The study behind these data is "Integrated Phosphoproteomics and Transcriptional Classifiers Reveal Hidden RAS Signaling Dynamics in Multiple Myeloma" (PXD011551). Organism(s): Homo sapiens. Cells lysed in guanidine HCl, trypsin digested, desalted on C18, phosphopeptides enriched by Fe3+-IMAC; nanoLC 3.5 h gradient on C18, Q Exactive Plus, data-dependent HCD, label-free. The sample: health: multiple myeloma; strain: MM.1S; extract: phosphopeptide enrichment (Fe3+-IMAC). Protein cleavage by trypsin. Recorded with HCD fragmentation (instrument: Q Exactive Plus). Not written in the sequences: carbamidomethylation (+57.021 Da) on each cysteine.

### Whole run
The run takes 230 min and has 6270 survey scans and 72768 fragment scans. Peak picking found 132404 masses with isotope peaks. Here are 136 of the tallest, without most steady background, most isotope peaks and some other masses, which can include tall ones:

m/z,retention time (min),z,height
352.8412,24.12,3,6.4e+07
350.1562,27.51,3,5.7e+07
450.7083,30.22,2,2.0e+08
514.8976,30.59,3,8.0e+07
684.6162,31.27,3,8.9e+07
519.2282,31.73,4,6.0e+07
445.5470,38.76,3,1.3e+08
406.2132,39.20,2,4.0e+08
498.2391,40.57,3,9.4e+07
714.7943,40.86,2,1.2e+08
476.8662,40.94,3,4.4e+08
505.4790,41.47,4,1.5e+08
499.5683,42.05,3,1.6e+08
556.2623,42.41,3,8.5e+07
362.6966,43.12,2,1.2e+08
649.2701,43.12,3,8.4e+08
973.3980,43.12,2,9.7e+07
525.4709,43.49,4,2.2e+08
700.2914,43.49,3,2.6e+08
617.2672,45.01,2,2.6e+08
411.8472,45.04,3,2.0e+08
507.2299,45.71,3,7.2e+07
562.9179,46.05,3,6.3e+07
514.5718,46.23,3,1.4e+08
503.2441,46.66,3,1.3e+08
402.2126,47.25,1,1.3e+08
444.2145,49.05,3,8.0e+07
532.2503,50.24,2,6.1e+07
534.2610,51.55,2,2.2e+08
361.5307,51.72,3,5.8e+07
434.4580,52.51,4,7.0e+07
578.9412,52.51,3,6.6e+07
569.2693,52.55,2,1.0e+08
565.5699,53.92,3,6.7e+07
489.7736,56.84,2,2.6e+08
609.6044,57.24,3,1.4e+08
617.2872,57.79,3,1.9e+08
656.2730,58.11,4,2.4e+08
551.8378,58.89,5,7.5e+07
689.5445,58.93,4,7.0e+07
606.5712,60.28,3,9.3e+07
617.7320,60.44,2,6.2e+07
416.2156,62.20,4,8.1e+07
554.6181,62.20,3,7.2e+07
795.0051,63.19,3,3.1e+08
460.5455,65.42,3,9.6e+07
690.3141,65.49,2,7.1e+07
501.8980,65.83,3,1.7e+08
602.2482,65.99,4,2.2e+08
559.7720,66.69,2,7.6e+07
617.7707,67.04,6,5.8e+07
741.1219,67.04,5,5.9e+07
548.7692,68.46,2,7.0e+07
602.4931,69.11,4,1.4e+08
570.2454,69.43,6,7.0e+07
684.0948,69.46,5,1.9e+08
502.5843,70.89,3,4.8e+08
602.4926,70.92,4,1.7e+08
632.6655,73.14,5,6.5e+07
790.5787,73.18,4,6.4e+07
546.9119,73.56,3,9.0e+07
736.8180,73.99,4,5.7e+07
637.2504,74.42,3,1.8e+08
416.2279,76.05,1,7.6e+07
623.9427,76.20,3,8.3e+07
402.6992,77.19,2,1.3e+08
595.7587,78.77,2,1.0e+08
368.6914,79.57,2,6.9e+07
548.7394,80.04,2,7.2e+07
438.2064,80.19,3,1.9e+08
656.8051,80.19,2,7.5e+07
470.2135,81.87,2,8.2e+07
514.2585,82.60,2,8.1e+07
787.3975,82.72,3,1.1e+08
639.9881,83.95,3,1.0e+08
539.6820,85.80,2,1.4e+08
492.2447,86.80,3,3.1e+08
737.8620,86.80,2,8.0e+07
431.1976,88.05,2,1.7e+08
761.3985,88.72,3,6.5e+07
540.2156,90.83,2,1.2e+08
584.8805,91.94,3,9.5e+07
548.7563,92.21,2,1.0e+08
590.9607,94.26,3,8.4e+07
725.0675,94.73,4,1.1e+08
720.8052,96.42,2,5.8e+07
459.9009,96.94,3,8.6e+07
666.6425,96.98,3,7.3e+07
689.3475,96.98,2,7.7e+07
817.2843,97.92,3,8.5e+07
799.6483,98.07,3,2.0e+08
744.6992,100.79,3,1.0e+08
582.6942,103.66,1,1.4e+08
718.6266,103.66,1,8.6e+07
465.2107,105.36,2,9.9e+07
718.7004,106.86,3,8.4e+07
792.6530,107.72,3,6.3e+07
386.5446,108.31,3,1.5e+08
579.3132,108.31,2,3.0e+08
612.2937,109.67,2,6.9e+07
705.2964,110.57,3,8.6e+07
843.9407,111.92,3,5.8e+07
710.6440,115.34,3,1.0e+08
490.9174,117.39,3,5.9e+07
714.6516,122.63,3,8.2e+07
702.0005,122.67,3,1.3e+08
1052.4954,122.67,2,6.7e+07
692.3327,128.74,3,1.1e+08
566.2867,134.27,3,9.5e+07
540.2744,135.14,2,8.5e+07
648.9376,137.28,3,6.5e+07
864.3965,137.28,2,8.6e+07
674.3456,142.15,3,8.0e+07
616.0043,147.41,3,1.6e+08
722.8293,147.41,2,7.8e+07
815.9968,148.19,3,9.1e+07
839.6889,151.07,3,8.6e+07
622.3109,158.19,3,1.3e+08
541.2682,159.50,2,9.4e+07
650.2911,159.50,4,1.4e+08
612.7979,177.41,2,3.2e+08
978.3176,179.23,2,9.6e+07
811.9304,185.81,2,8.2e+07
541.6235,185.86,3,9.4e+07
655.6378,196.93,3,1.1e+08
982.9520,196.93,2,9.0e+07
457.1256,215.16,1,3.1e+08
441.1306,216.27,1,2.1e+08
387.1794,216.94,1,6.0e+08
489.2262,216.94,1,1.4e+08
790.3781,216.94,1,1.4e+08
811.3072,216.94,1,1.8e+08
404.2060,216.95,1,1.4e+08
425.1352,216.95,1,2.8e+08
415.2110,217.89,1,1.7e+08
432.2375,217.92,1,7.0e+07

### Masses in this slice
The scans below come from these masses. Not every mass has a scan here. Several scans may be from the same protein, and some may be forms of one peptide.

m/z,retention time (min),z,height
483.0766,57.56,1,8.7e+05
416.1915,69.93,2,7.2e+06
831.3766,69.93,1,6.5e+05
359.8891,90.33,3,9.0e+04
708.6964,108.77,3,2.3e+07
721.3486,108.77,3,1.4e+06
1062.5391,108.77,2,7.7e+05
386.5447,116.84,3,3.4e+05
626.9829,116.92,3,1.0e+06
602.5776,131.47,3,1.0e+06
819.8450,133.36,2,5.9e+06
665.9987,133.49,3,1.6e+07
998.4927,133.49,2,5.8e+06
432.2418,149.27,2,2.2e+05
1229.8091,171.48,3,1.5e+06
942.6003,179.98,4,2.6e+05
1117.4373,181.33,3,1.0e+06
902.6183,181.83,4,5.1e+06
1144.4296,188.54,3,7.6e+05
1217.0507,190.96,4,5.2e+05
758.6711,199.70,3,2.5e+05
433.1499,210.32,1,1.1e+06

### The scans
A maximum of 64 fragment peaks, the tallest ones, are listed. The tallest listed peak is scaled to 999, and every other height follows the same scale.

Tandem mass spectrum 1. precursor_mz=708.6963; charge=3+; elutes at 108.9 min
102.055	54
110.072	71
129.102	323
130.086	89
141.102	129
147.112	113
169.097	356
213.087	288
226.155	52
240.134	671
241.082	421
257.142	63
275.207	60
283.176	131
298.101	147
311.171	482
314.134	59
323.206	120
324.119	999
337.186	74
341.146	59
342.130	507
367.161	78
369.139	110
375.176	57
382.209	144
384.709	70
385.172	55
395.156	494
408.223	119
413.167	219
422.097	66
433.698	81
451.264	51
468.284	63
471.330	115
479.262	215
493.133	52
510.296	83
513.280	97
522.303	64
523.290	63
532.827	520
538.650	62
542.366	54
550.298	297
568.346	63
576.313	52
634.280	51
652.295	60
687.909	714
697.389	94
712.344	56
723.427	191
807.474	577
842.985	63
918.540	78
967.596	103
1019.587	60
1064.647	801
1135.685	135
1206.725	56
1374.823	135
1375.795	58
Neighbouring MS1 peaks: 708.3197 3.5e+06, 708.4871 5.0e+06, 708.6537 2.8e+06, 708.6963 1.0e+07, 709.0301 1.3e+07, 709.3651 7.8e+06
Ranked matches:
  [Acetyl]-S[Phospho]ETAPAAPAAAPPAEKAPVKK: very likely, 95%
Protein: Histone H1.2 (H1-2, P16403)
Ions assigned:
y1+ 147.112
y2+ 275.207
y4+ 471.330
y5+ 542.366
y9+ 967.596
y10+ 1064.647
y10++ 532.827
y11+ 1135.685
y11++ 568.346
y12+ 1206.725
y14+ 1374.823
y14++ 687.909
y15++ 723.427
y17++ 807.474
y18++ 842.985
y1-H2O+ 129.102
y1-NH3+ 130.086
b2-H3PO4+ 241.082
b3-H3PO4+ 342.130
b3-H2O+ 422.097
b4-H3PO4+ 413.167
b4-H2O+ 493.133
b7-H3PO4+ 652.295
int. AP-CO 141.102
int. AP 169.097
int. APA 240.134
int. APAA 311.171
int. PAAP 337.186
int. PAAPA 408.223
int. PAAPAA 479.262
int. PPAEK 523.290
immonium E 102.055

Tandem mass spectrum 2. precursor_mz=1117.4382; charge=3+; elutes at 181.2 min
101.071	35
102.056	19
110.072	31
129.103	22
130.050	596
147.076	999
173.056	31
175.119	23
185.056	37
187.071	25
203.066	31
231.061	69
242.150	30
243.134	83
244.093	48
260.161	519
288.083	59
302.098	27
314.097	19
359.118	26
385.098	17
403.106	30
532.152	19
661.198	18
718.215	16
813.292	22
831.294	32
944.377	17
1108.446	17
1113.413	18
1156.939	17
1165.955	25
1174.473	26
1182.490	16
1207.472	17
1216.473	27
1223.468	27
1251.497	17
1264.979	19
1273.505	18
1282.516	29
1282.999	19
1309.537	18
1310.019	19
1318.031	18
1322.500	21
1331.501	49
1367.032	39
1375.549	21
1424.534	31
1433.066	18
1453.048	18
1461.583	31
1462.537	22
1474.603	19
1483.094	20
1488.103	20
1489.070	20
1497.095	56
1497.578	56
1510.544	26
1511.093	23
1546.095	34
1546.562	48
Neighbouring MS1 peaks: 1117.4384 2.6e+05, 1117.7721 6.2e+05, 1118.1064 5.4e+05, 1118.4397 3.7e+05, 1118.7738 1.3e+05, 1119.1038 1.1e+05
Ranked matches:
  DDGDEEGLLTHSEEELEHS[Phospho]QDTDADDGALQ: toss-up, 55%
  DDGDEEGLLTHS[Phospho]EEELEHSQDTDADDGALQ: toss-up, 40%
Same sequence; the site is what is uncertain.
Protein: RNA-binding protein Raly (RALY, Q9UKM9)
Ions assigned (best match):
y1+ 147.076
y2+ 260.161
y26++ 1474.603
b2+ 231.061
b3+ 288.083
b4+ 403.106
b5+ 532.152
b6+ 661.198
b7+ 718.215
b8+ 831.294
b9+ 944.377
b11+ 1182.490
b20++ 1165.955
b21++ 1223.468
b23++ 1331.501
b24++ 1367.032
b25++ 1424.534
b27++ 1510.544
b28++ 1546.095
y1-NH3+ 130.050
y2-H2O+ 242.150
y2-NH3+ 243.134
b4-H2O+ 385.098
b8-H2O+ 813.292
b12-H2O+ 1251.497
b20-H2O++ 1156.939
b21-H3PO4++ 1174.473
b22-H2O++ 1264.979
b23-H3PO4++ 1282.516
b23-H2O++ 1322.500
b24-H3PO4++ 1318.031
b25-H3PO4++ 1375.549
b26-H3PO4++ 1433.066
b27-H3PO4++ 1461.583
b28-H3PO4++ 1497.095
a2+ 203.066
int. DG 173.056
int. EG 187.071
int. QD 244.093
int. GDE 302.098
int. ADDG 359.118
immonium Q 101.071
immonium E 102.056
immonium H 110.072

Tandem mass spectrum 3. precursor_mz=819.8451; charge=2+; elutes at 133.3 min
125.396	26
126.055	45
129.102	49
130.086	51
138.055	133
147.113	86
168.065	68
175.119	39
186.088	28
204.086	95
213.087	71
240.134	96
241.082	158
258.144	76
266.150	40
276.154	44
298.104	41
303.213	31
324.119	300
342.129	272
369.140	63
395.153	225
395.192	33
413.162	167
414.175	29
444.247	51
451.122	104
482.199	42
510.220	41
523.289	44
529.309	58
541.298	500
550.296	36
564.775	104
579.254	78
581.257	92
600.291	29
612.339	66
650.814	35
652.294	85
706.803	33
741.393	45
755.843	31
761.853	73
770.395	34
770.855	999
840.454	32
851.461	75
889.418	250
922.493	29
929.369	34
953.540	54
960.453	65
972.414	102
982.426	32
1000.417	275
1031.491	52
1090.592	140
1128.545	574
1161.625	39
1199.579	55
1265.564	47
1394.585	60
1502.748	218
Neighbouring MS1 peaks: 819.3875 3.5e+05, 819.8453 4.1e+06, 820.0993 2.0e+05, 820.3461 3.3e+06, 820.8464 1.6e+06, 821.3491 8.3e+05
Ranked matches:
  S[Phospho]ET[Phospho]APAAPAAAPPAEK: near certain, 99%
Protein: Histone H1.2 (H1-2, P16403)
Ions assigned:
y1+ 147.113
y2+ 276.154
y4+ 444.247
y5+ 541.298
y6+ 612.339
y9+ 851.461
y10+ 922.493
y12+ 1090.592
y13+ 1161.625
y1-H2O+ 129.102
y1-NH3+ 130.086
y2-H2O+ 258.144
y5-H2O+ 523.289
b4-H3PO4+ 451.122
b10-H3PO4+ 929.369
b11-H3PO4+ 1000.417
b14-H3PO4+ 1265.564
b15-H3PO4+ 1394.585
precursor-H3PO4++ 770.855
int. APA 240.134
int. APP 266.150
int. PPAE 395.192

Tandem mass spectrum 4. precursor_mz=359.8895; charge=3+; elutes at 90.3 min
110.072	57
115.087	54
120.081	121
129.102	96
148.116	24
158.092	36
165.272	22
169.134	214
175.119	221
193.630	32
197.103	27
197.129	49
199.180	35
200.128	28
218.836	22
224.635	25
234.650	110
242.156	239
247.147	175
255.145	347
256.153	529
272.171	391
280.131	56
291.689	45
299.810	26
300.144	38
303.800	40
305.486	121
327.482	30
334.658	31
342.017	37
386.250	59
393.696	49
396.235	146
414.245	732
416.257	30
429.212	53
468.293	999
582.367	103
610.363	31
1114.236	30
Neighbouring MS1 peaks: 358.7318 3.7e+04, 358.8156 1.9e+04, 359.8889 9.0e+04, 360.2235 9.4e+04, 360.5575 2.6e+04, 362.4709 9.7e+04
Ranked matches:
  GRLSPVPVPR: near certain, 99%
Protein: RNA-binding protein Raly (RALY, Q9UKM9)
Ions assigned:
y1+ 175.119
y2+ 272.171
y4+ 468.293
y4++ 234.650
b4+ 414.245
b5++ 256.153
b6+ 610.363
y1-NH3+ 158.092
y2-NH3+ 255.145
b2-NH3+ 197.103
b4-H2O+ 396.235
b5-H2O++ 247.147
a4+ 386.250
a6+ 582.367
int. PV-CO 169.134
int. PV 197.129

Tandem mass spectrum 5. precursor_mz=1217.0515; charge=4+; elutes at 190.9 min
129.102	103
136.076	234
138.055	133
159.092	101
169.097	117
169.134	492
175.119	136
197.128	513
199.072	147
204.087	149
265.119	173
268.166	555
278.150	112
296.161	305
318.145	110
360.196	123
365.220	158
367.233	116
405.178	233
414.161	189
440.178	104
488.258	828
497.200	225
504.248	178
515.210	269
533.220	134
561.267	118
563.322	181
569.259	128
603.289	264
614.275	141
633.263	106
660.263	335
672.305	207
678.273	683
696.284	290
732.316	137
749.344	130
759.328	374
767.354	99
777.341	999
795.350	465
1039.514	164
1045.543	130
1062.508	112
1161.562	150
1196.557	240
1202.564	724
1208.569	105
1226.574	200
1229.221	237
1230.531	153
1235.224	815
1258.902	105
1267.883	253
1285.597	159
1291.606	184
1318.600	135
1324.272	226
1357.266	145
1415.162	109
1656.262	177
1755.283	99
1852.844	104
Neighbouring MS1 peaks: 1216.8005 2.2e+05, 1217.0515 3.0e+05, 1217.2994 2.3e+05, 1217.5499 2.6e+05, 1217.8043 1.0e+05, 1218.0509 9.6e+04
Ranked matches: no reliable match

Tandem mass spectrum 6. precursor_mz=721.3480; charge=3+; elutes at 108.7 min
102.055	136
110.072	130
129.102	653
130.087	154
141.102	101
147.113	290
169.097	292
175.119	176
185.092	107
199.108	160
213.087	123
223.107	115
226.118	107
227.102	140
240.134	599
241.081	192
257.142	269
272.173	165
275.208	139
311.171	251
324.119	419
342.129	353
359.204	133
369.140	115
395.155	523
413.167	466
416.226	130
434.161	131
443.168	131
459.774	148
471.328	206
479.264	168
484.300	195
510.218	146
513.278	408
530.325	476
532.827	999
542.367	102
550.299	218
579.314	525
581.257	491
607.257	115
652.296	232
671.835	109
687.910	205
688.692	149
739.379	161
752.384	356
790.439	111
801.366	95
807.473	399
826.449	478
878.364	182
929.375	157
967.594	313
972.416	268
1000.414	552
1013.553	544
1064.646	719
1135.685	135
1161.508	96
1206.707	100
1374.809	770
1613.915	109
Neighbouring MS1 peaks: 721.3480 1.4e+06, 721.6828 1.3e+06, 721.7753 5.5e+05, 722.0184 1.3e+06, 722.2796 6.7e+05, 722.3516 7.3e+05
Against scan 1, the neutral mass is about 37.96 Da heavier. The peaks in common include scan 1's y5+, y9+, y10+, y10++, y11+, y14+, y14++ and y17++.
Ranked matches:
  S[Phospho]ET[Phospho]APAAPAAAPPAEKAPVKK: near certain, 99%
Protein: Histone H1.2 (H1-2, P16403)
Ions assigned:
y1+ 147.113
y2+ 275.208
y4+ 471.328
y5+ 542.367
y9+ 967.594
y9++ 484.300
y10+ 1064.646
y10++ 532.827
y11+ 1135.685
y14+ 1374.809
y14++ 687.910
y17++ 807.473
y1-H2O+ 129.102
y1-NH3+ 130.087
b10-H3PO4+ 929.375
b11-H3PO4+ 1000.414
precursor-H3PO4+++ 688.692
int. APA 240.134
int. APAA 311.171
int. PAAPAA 479.264
immonium E 102.055

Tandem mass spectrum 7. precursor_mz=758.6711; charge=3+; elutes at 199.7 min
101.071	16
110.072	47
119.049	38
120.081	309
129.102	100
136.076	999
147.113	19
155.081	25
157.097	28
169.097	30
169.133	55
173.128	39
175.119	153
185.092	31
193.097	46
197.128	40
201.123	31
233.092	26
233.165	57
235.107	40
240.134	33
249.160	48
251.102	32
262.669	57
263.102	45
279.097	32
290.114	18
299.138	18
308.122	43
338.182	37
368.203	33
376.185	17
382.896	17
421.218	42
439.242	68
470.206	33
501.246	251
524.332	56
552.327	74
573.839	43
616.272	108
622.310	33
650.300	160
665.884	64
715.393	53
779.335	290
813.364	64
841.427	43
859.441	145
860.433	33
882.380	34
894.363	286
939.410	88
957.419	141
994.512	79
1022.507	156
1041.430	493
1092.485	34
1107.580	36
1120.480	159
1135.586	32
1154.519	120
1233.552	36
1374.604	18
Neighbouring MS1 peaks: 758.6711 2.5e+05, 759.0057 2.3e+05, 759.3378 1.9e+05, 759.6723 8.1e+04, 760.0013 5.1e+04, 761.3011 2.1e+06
Ranked matches:
  RAAS[Phospho]AIYSGYIFDYDYYR: near certain, 99%
Protein: RNA-binding protein Raly (RALY, Q9UKM9)
Ions assigned:
y1+ 175.119
y2+ 338.182
y3+ 501.246
y4+ 616.272
y5+ 779.335
y6+ 894.363
y7+ 1041.430
y8+ 1154.519
y10+ 1374.604
b6+ 650.300
b7+ 813.364
b9+ 957.419
b10+ 1120.480
b4-H3PO4+ 368.203
b5-H3PO4+ 439.242
b6-H3PO4+ 552.327
b7-H3PO4+ 715.393
b8-H2O+ 882.380
b9-H3PO4+ 859.441
b9-H2O+ 939.410
b9-H2O++ 470.206
b10-H3PO4+ 1022.507
b11-H3PO4+ 1135.586
a6+ 622.310
a10+ 1092.485
int. YS-H2O 233.092
int. FD-CO 235.107
int. YS 251.102
int. FD 263.102
int. DY 279.097
int. YSG-H2O 290.114
int. YSG 308.122
int. IFD 376.185
immonium F 120.081
immonium Y 136.076

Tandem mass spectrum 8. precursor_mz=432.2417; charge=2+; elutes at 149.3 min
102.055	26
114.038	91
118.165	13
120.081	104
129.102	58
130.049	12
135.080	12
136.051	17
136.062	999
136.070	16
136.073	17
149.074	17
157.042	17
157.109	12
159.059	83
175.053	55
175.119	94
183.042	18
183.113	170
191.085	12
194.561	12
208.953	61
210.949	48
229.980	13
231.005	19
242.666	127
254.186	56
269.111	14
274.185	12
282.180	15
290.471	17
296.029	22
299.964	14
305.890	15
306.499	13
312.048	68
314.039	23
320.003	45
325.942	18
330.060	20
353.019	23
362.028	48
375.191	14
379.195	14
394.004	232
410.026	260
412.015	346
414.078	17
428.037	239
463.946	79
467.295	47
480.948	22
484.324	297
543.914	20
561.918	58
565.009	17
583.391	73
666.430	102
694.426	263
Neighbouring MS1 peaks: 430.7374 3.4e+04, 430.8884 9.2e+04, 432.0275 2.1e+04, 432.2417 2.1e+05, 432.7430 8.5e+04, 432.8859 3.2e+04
Ranked matches:
  VT[Phospho]VPLVR: near certain, 99%
Protein: RNA-binding protein Raly (RALY, Q9UKM9)
Ions assigned:
y1+ 175.119
y2+ 274.185
y4+ 484.324
y4++ 242.666
y5+ 583.391
y1-H2O+ 157.109
y4-NH3+ 467.295
y6-H3PO4+ 666.430
b2-H3PO4+ 183.113
b3-H3PO4+ 282.180

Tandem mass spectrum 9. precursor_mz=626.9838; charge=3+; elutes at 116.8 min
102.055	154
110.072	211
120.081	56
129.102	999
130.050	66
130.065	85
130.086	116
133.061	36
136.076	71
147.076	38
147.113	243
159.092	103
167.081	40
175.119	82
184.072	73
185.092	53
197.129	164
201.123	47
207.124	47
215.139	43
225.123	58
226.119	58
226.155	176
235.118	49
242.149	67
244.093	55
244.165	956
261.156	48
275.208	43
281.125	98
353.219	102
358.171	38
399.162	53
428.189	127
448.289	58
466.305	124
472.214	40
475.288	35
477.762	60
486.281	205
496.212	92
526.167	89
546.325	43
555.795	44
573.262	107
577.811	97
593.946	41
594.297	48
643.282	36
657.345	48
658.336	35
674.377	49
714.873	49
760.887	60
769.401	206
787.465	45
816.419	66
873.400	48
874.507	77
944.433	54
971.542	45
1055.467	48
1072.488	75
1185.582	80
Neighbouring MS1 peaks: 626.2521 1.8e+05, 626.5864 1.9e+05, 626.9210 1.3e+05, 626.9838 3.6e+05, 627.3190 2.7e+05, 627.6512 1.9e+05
Ranked matches:
  [Acetyl]-S[Phospho]LKLQASNVTNKNDPK: near certain, 99%
Protein: RNA-binding protein Raly (RALY, Q9UKM9)
Ions assigned:
y1+ 147.113
y2+ 244.165
y7+ 816.419
y11++ 594.297
y12++ 658.336
y13++ 714.873
b13++ 760.887
y1-H2O+ 129.102
y1-NH3+ 130.086
y2-H2O+ 226.155
b2-H3PO4+ 225.123
b3-H3PO4+ 353.219
b4-H3PO4+ 466.305
b14-H3PO4++ 769.401
int. KND 358.171
int. NKND 472.214

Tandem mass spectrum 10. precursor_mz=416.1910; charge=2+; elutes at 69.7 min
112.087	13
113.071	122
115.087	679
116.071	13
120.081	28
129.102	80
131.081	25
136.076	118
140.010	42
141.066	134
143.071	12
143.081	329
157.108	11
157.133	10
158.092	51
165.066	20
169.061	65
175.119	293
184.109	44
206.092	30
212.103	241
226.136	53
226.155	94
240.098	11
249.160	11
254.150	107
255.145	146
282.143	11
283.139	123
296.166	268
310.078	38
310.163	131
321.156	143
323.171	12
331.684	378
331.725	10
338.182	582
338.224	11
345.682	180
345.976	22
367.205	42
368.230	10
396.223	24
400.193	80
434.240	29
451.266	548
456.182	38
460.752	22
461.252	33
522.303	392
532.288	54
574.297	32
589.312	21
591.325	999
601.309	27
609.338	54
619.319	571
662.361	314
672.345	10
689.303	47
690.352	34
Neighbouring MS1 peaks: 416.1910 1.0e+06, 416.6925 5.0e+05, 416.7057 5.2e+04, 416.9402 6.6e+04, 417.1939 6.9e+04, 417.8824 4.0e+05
Ranked matches:
  AAS[Phospho]AIYR: near certain, 99%
Protein: a variant or close relative of RNA-binding protein Raly (RALY, Q9UKM9)
Ions assigned:
y1+ 175.119
y2+ 338.182
y3+ 451.266
y4+ 522.303
y5+ 689.303
b2+ 143.081
b3+ 310.078
y1-H2O+ 157.108
y1-NH3+ 158.092
y2-NH3+ 321.156
y3-NH3+ 434.240
y5-H3PO4+ 591.325
y5-H3PO4++ 296.166
y6-H3PO4+ 662.361
y6-H3PO4++ 331.684
b3-H3PO4+ 212.103
b4-H3PO4+ 283.139
b5-H3PO4+ 396.223
a2+ 115.087
precursor-H3PO4++ 367.205
immonium R-NH3 112.087
immonium Y 136.076

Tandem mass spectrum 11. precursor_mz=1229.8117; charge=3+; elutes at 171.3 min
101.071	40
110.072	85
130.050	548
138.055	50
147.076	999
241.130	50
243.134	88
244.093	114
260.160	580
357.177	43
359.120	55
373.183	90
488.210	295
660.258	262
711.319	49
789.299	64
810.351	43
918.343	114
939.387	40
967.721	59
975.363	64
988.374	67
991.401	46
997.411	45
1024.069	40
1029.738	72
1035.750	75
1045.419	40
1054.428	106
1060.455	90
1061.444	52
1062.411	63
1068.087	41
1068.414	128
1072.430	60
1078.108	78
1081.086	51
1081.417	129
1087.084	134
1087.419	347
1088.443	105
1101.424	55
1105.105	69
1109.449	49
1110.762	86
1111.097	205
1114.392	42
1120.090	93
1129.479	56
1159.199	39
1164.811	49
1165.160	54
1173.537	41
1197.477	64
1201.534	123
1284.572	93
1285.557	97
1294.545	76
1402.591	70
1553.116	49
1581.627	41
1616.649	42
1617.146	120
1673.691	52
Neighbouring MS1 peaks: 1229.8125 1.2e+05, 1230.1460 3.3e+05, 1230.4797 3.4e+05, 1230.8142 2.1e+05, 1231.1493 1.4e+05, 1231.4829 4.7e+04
Ranked matches:
  TRDDGDEEGLLT[Phospho]HS[Phospho]EEELEHSQDTDADDGALQ: likely, 80%
  TRDDGDEEGLLT[Phospho]HSEEELEHS[Phospho]QDTDADDGALQ: long shot, 5%
Same sequence; the site is what is uncertain.
Protein: RNA-binding protein Raly (RALY, Q9UKM9)
Ions assigned (best match):
y1+ 147.076
y2+ 260.160
b3+ 373.183
b4+ 488.210
b6+ 660.258
b7+ 789.299
b8+ 918.343
b9+ 975.363
b10+ 1088.443
b11+ 1201.534
y1-NH3+ 130.050
y2-NH3+ 243.134
b2-NH3+ 241.130
b12-H3PO4+ 1284.572
b13-H3PO4++ 711.319
b17-H3PO4++ 988.374
b19-H3PO4++ 1109.449
a10+ 1060.455
a11+ 1173.537
int. QD 244.093
int. DGAL 357.177
int. ADDG 359.120
immonium Q 101.071
immonium H 110.072

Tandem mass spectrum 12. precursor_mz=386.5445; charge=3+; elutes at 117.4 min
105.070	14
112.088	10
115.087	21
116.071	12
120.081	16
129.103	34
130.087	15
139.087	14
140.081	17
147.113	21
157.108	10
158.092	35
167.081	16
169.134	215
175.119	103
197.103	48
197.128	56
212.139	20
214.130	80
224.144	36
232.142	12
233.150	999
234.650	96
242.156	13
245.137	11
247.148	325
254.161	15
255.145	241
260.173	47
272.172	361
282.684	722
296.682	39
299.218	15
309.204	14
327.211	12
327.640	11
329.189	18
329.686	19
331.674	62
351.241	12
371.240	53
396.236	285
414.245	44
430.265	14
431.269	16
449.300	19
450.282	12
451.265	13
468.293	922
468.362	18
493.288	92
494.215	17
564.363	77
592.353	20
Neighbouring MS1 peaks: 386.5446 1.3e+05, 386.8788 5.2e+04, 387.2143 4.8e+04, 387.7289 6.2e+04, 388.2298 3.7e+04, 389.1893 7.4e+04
Compared with scan 4, this peptide measures about 79.96 Da heavier. Recurring here: that scan's y1+, y2+, y4+ and y4++. Shifted by that mass: that scan's b4+ to 494.215.
Ranked matches:
  GRLS[Phospho]PVPVPR: near certain, 99%
Protein: RNA-binding protein Raly (RALY, Q9UKM9)
Ions assigned:
y1+ 175.119
y2+ 272.172
y3+ 371.240
y4+ 468.293
y4++ 234.650
b2+ 214.130
b3+ 327.211
b4+ 494.215
y1-H2O+ 157.108
y1-NH3+ 158.092
y2-H2O+ 254.161
y2-NH3+ 255.145
y4-H2O+ 450.282
y4-NH3+ 451.265
b2-NH3+ 197.103
b3-H2O+ 309.204
b4-H3PO4+ 396.236
b5-H3PO4+ 493.288
b5-H3PO4++ 247.148
b6-H3PO4+ 592.353
b6-H3PO4++ 296.682
a3+ 299.218
int. PV-CO 169.134
int. PV 197.128
immonium R-NH3 112.088

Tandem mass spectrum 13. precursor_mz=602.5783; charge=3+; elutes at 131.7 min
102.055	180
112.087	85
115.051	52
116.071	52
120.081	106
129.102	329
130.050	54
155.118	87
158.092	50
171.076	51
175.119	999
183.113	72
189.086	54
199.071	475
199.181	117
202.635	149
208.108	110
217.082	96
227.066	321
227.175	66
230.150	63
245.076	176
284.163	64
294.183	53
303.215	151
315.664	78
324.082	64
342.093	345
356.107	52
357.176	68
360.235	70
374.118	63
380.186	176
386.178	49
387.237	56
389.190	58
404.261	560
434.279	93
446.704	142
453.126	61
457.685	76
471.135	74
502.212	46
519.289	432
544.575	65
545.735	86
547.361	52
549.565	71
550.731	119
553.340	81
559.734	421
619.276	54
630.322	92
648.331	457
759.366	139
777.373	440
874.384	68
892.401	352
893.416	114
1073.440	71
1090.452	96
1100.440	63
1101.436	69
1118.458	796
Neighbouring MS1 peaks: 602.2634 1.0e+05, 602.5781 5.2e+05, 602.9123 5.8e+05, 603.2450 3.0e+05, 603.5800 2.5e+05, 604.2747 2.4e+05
Ranked matches: none found

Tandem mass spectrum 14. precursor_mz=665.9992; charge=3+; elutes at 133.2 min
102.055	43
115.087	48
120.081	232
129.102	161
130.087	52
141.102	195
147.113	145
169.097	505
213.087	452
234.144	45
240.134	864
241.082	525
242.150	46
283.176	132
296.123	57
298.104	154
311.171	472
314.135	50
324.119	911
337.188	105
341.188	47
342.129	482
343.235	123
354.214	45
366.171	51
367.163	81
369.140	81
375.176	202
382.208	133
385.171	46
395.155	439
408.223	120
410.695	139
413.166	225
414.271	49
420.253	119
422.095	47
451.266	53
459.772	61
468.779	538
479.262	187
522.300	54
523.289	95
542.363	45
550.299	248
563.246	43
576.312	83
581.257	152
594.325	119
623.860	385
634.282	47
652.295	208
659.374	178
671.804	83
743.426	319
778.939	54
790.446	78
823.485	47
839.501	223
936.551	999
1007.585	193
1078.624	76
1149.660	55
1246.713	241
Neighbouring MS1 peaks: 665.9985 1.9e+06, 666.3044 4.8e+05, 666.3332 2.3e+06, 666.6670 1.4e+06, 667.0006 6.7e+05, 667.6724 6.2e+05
Relative to scan 1, the neutral mass is about 128.09 Da lighter. Shared peaks include that scan's y1+. Moved by the same mass, divided by the ion's charge: scan 1's y4+ to 343.235 (y3+ here), y5+ to 414.271 (y4+ here), y9+ to 839.501 (y8+ here), y10+ to 936.551 (y9+ here), y10++ to 468.779 (y9++ here).
Ranked matches:
  [Acetyl]-S[Phospho]ETAPAAPAAAPPAEKAPVK: very likely, 95%
Protein: Histone H1.2 (H1-2, P16403)
Ions assigned:
y1+ 147.113
y3+ 343.235
y4+ 414.271
y5+ 542.363
y8+ 839.501
y8++ 420.253
y9+ 936.551
y9++ 468.779
y10+ 1007.585
y11+ 1078.624
y12+ 1149.660
y13+ 1246.713
y13++ 623.860
y14++ 659.374
y16++ 743.426
y17++ 778.939
y1-H2O+ 129.102
y1-NH3+ 130.087
y9-H2O++ 459.772
b2-H3PO4+ 241.082
b3-H3PO4+ 342.129
b3-H2O+ 422.095
b4-H3PO4+ 413.166
b6-H3PO4+ 581.257
b7-H3PO4+ 652.295
int. AP-CO 141.102
int. AP 169.097
int. APA 240.134
int. APAA 311.171
int. PAAP 337.188
int. PAAPA 408.223
int. PAAPAA 479.262
int. PPAEK 523.289
int. PPAEKA 594.325
immonium E 102.055

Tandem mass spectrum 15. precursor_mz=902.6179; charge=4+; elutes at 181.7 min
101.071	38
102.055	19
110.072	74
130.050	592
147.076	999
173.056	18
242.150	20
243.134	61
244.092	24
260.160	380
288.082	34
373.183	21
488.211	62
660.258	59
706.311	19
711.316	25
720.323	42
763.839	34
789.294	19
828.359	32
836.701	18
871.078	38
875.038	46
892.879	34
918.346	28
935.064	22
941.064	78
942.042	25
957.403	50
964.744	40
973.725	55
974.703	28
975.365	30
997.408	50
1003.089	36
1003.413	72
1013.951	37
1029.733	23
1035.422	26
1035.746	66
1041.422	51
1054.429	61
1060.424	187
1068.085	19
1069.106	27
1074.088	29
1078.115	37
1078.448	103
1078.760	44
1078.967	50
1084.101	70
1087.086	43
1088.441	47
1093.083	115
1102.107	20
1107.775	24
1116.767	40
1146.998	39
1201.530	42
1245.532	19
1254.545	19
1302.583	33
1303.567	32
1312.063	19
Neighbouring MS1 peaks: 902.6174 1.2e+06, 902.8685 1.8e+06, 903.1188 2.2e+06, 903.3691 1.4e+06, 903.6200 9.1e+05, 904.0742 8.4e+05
Ranked matches:
  TRDDGDEEGLLTHSEEELEHSQDT[Phospho]DADDGALQ: likely, 65%
  TRDDGDEEGLLTHSEEELEHS[Phospho]QDTDADDGALQ: long shot, 30%
Same sequence; the site is what is uncertain.
Protein: RNA-binding protein Raly (RALY, Q9UKM9)
Ions assigned (best match):
y1+ 147.076
y2+ 260.160
b3+ 373.183
b4+ 488.211
b6+ 660.258
b7+ 789.294
b8+ 918.346
b9+ 975.365
b10+ 1088.441
b11+ 1201.530
b12+ 1302.583
b13++ 720.323
b14++ 763.839
b15++ 828.359
b16++ 892.879
b17++ 957.403
b18++ 1013.951
b20++ 1146.998
b22++ 1254.545
b22+++ 836.701
b23++ 1312.063
b23+++ 875.038
b25+++ 973.725
b26+++ 997.408
b27+++ 1035.746
b28+++ 1074.088
b29+++ 1093.083
b30+++ 1116.767
y1-NH3+ 130.050
y2-H2O+ 242.150
y2-NH3+ 243.134
b13-H2O++ 711.316
b22-H2O++ 1245.532
int. DG 173.056
int. QD 244.092
int. DDG 288.082
immonium Q 101.071
immonium E 102.055
immonium H 110.072

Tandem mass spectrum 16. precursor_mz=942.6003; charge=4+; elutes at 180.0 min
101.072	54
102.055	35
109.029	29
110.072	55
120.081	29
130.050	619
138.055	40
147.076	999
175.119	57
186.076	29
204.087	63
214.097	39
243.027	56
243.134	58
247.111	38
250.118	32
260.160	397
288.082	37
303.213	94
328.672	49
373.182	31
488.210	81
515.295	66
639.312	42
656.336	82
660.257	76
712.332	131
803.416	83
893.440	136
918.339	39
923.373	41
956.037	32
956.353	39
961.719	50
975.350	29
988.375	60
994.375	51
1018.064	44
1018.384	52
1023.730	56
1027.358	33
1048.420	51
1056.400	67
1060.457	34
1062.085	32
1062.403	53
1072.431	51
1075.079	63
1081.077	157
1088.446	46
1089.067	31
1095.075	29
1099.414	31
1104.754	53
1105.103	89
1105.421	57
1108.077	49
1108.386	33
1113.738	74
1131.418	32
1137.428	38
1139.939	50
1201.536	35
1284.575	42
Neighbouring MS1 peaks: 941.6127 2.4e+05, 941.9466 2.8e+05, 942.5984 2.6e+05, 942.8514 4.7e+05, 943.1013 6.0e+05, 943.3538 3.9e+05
Ranked matches:
  TRDDGDEEGLLT[Phospho]HS[Phospho]EEELEHS[Phospho]QDTDADDGALQ: toss-up, 55%
  TRDDGDEEGLLT[Phospho]HS[Phospho]EEELEHSQDT[Phospho]DADDGALQ: long shot, 25%
Same sequence; the site is what is uncertain.
Protein: RNA-binding protein Raly (RALY, Q9UKM9)
Ions assigned (best match):
y1+ 147.076
y2+ 260.160
b3+ 373.182
b4+ 488.210
b6+ 660.257
b8+ 918.339
b10+ 1088.446
b11+ 1201.536
y1-NH3+ 130.050
y2-NH3+ 243.134
b12-H3PO4+ 1284.575
b17-H3PO4++ 988.375
a10+ 1060.457
int. DDG 288.082
immonium Q 101.072
immonium E 102.055
immonium H 110.072

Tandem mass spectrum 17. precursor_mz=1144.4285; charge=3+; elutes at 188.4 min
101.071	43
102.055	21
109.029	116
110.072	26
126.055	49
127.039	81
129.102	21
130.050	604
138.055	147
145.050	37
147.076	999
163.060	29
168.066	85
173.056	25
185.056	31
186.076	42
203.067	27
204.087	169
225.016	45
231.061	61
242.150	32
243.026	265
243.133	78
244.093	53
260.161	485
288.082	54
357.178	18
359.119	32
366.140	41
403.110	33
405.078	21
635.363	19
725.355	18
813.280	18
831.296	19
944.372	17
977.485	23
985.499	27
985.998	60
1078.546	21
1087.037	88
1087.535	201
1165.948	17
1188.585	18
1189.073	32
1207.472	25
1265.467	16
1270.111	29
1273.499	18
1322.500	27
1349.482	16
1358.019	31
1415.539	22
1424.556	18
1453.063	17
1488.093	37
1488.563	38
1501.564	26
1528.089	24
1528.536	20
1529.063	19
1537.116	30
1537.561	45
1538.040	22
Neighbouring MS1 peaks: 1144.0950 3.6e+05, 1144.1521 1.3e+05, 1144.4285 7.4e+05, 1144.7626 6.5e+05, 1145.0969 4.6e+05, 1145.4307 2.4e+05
Ranked matches:
  DDGDEEGLLT[Phospho]HSEEELEHSQDT[Phospho]DADDGALQ as its M+1 isotope: long shot, 35%
  DDGDEEGLLTHS[Phospho]EEELEHSQDT[Phospho]DADDGALQ as its M+1 isotope: long shot, 30%
  DDGDEEGLLTHSEEELEHS[Phospho]QDT[Phospho]DADDGALQ as its M+1 isotope: long shot, 10%
  DDGDEEGLLT[Phospho]HSEEELEHS[Phospho]QDTDADDGALQ as its M+1 isotope: long shot, 10%
Same sequence; the site is what is uncertain.
Protein: RNA-binding protein Raly (RALY, Q9UKM9), if the peptide is right
Ions assigned (best match):
y1+ 147.076
y2+ 260.161
b2+ 231.061
b3+ 288.082
b4+ 403.110
b8+ 831.296
b12+ 1349.482
b20++ 1165.948
y1-NH3+ 130.050
y2-H2O+ 242.150
y2-NH3+ 243.133
b23-H3PO4++ 1322.500
b24-H3PO4++ 1358.019
b25-H3PO4++ 1415.539
a2+ 203.067
int. DG 173.056
int. QD 244.093
int. DGAL 357.178
int. ADDG 359.119
immonium Q 101.071
immonium E 102.055
immonium H 110.072

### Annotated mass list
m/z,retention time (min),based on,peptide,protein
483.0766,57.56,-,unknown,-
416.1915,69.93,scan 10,AAS[Phospho]AIYR,a variant or close relative of RALY
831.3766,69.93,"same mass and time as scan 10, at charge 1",AAS[Phospho]AIYR,a variant or close relative of RALY
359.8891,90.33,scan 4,GRLSPVPVPR,RALY
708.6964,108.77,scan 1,[Acetyl]-S[Phospho]ETAPAAPAAAPPAEKAPVKK,H1-2
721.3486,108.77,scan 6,S[Phospho]ET[Phospho]APAAPAAAPPAEKAPVKK,H1-2
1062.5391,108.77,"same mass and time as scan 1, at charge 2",[Acetyl]-S[Phospho]ETAPAAPAAAPPAEKAPVKK,H1-2
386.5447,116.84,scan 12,GRLS[Phospho]PVPVPR,RALY
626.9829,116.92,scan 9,[Acetyl]-S[Phospho]LKLQASNVTNKNDPK,RALY
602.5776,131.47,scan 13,unknown,-
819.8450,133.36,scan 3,S[Phospho]ET[Phospho]APAAPAAAPPAEK,H1-2
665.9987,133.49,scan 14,[Acetyl]-S[Phospho]ETAPAAPAAAPPAEKAPVK,H1-2
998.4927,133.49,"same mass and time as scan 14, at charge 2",[Acetyl]-S[Phospho]ETAPAAPAAAPPAEKAPVK,H1-2
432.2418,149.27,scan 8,VT[Phospho]VPLVR,RALY
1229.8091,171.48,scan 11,TRDDGDEEGLLT[Phospho]HS[Phospho]EEELEHSQDTDADDGALQ (site uncertain),RALY
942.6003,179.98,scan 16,TRDDGDEEGLLT[Phospho]HS[Phospho]EEELEHS[Phospho]QDTDADDGALQ (site uncertain),RALY
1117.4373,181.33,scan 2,DDGDEEGLLTHSEEELEHS[Phospho]QDTDADDGALQ (site uncertain),RALY
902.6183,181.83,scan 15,TRDDGDEEGLLTHSEEELEHSQDT[Phospho]DADDGALQ (site uncertain),RALY
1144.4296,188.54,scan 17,DDGDEEGLLT[Phospho]HSEEELEHSQDT[Phospho]DADDGALQ as its M+1 isotope (only a guess),"RALY, if the peptide is right"
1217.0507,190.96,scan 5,unknown,-
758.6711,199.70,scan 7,RAAS[Phospho]AIYSGYIFDYDYYR,RALY
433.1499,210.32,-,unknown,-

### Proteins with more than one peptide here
- Scans 1, 3, 6 and 14: 3 peptides of Histone H1.2 (H1-2, P16403). These scans cover residues 2-22 of its 213 residues.
- Scans 2, 4, 7, 8, 9, 10, 11, 12, 15 and 16: 7 peptides of RNA-binding protein Raly (RALY, Q9UKM9) or of its close relatives. Scan 17 may belong here too.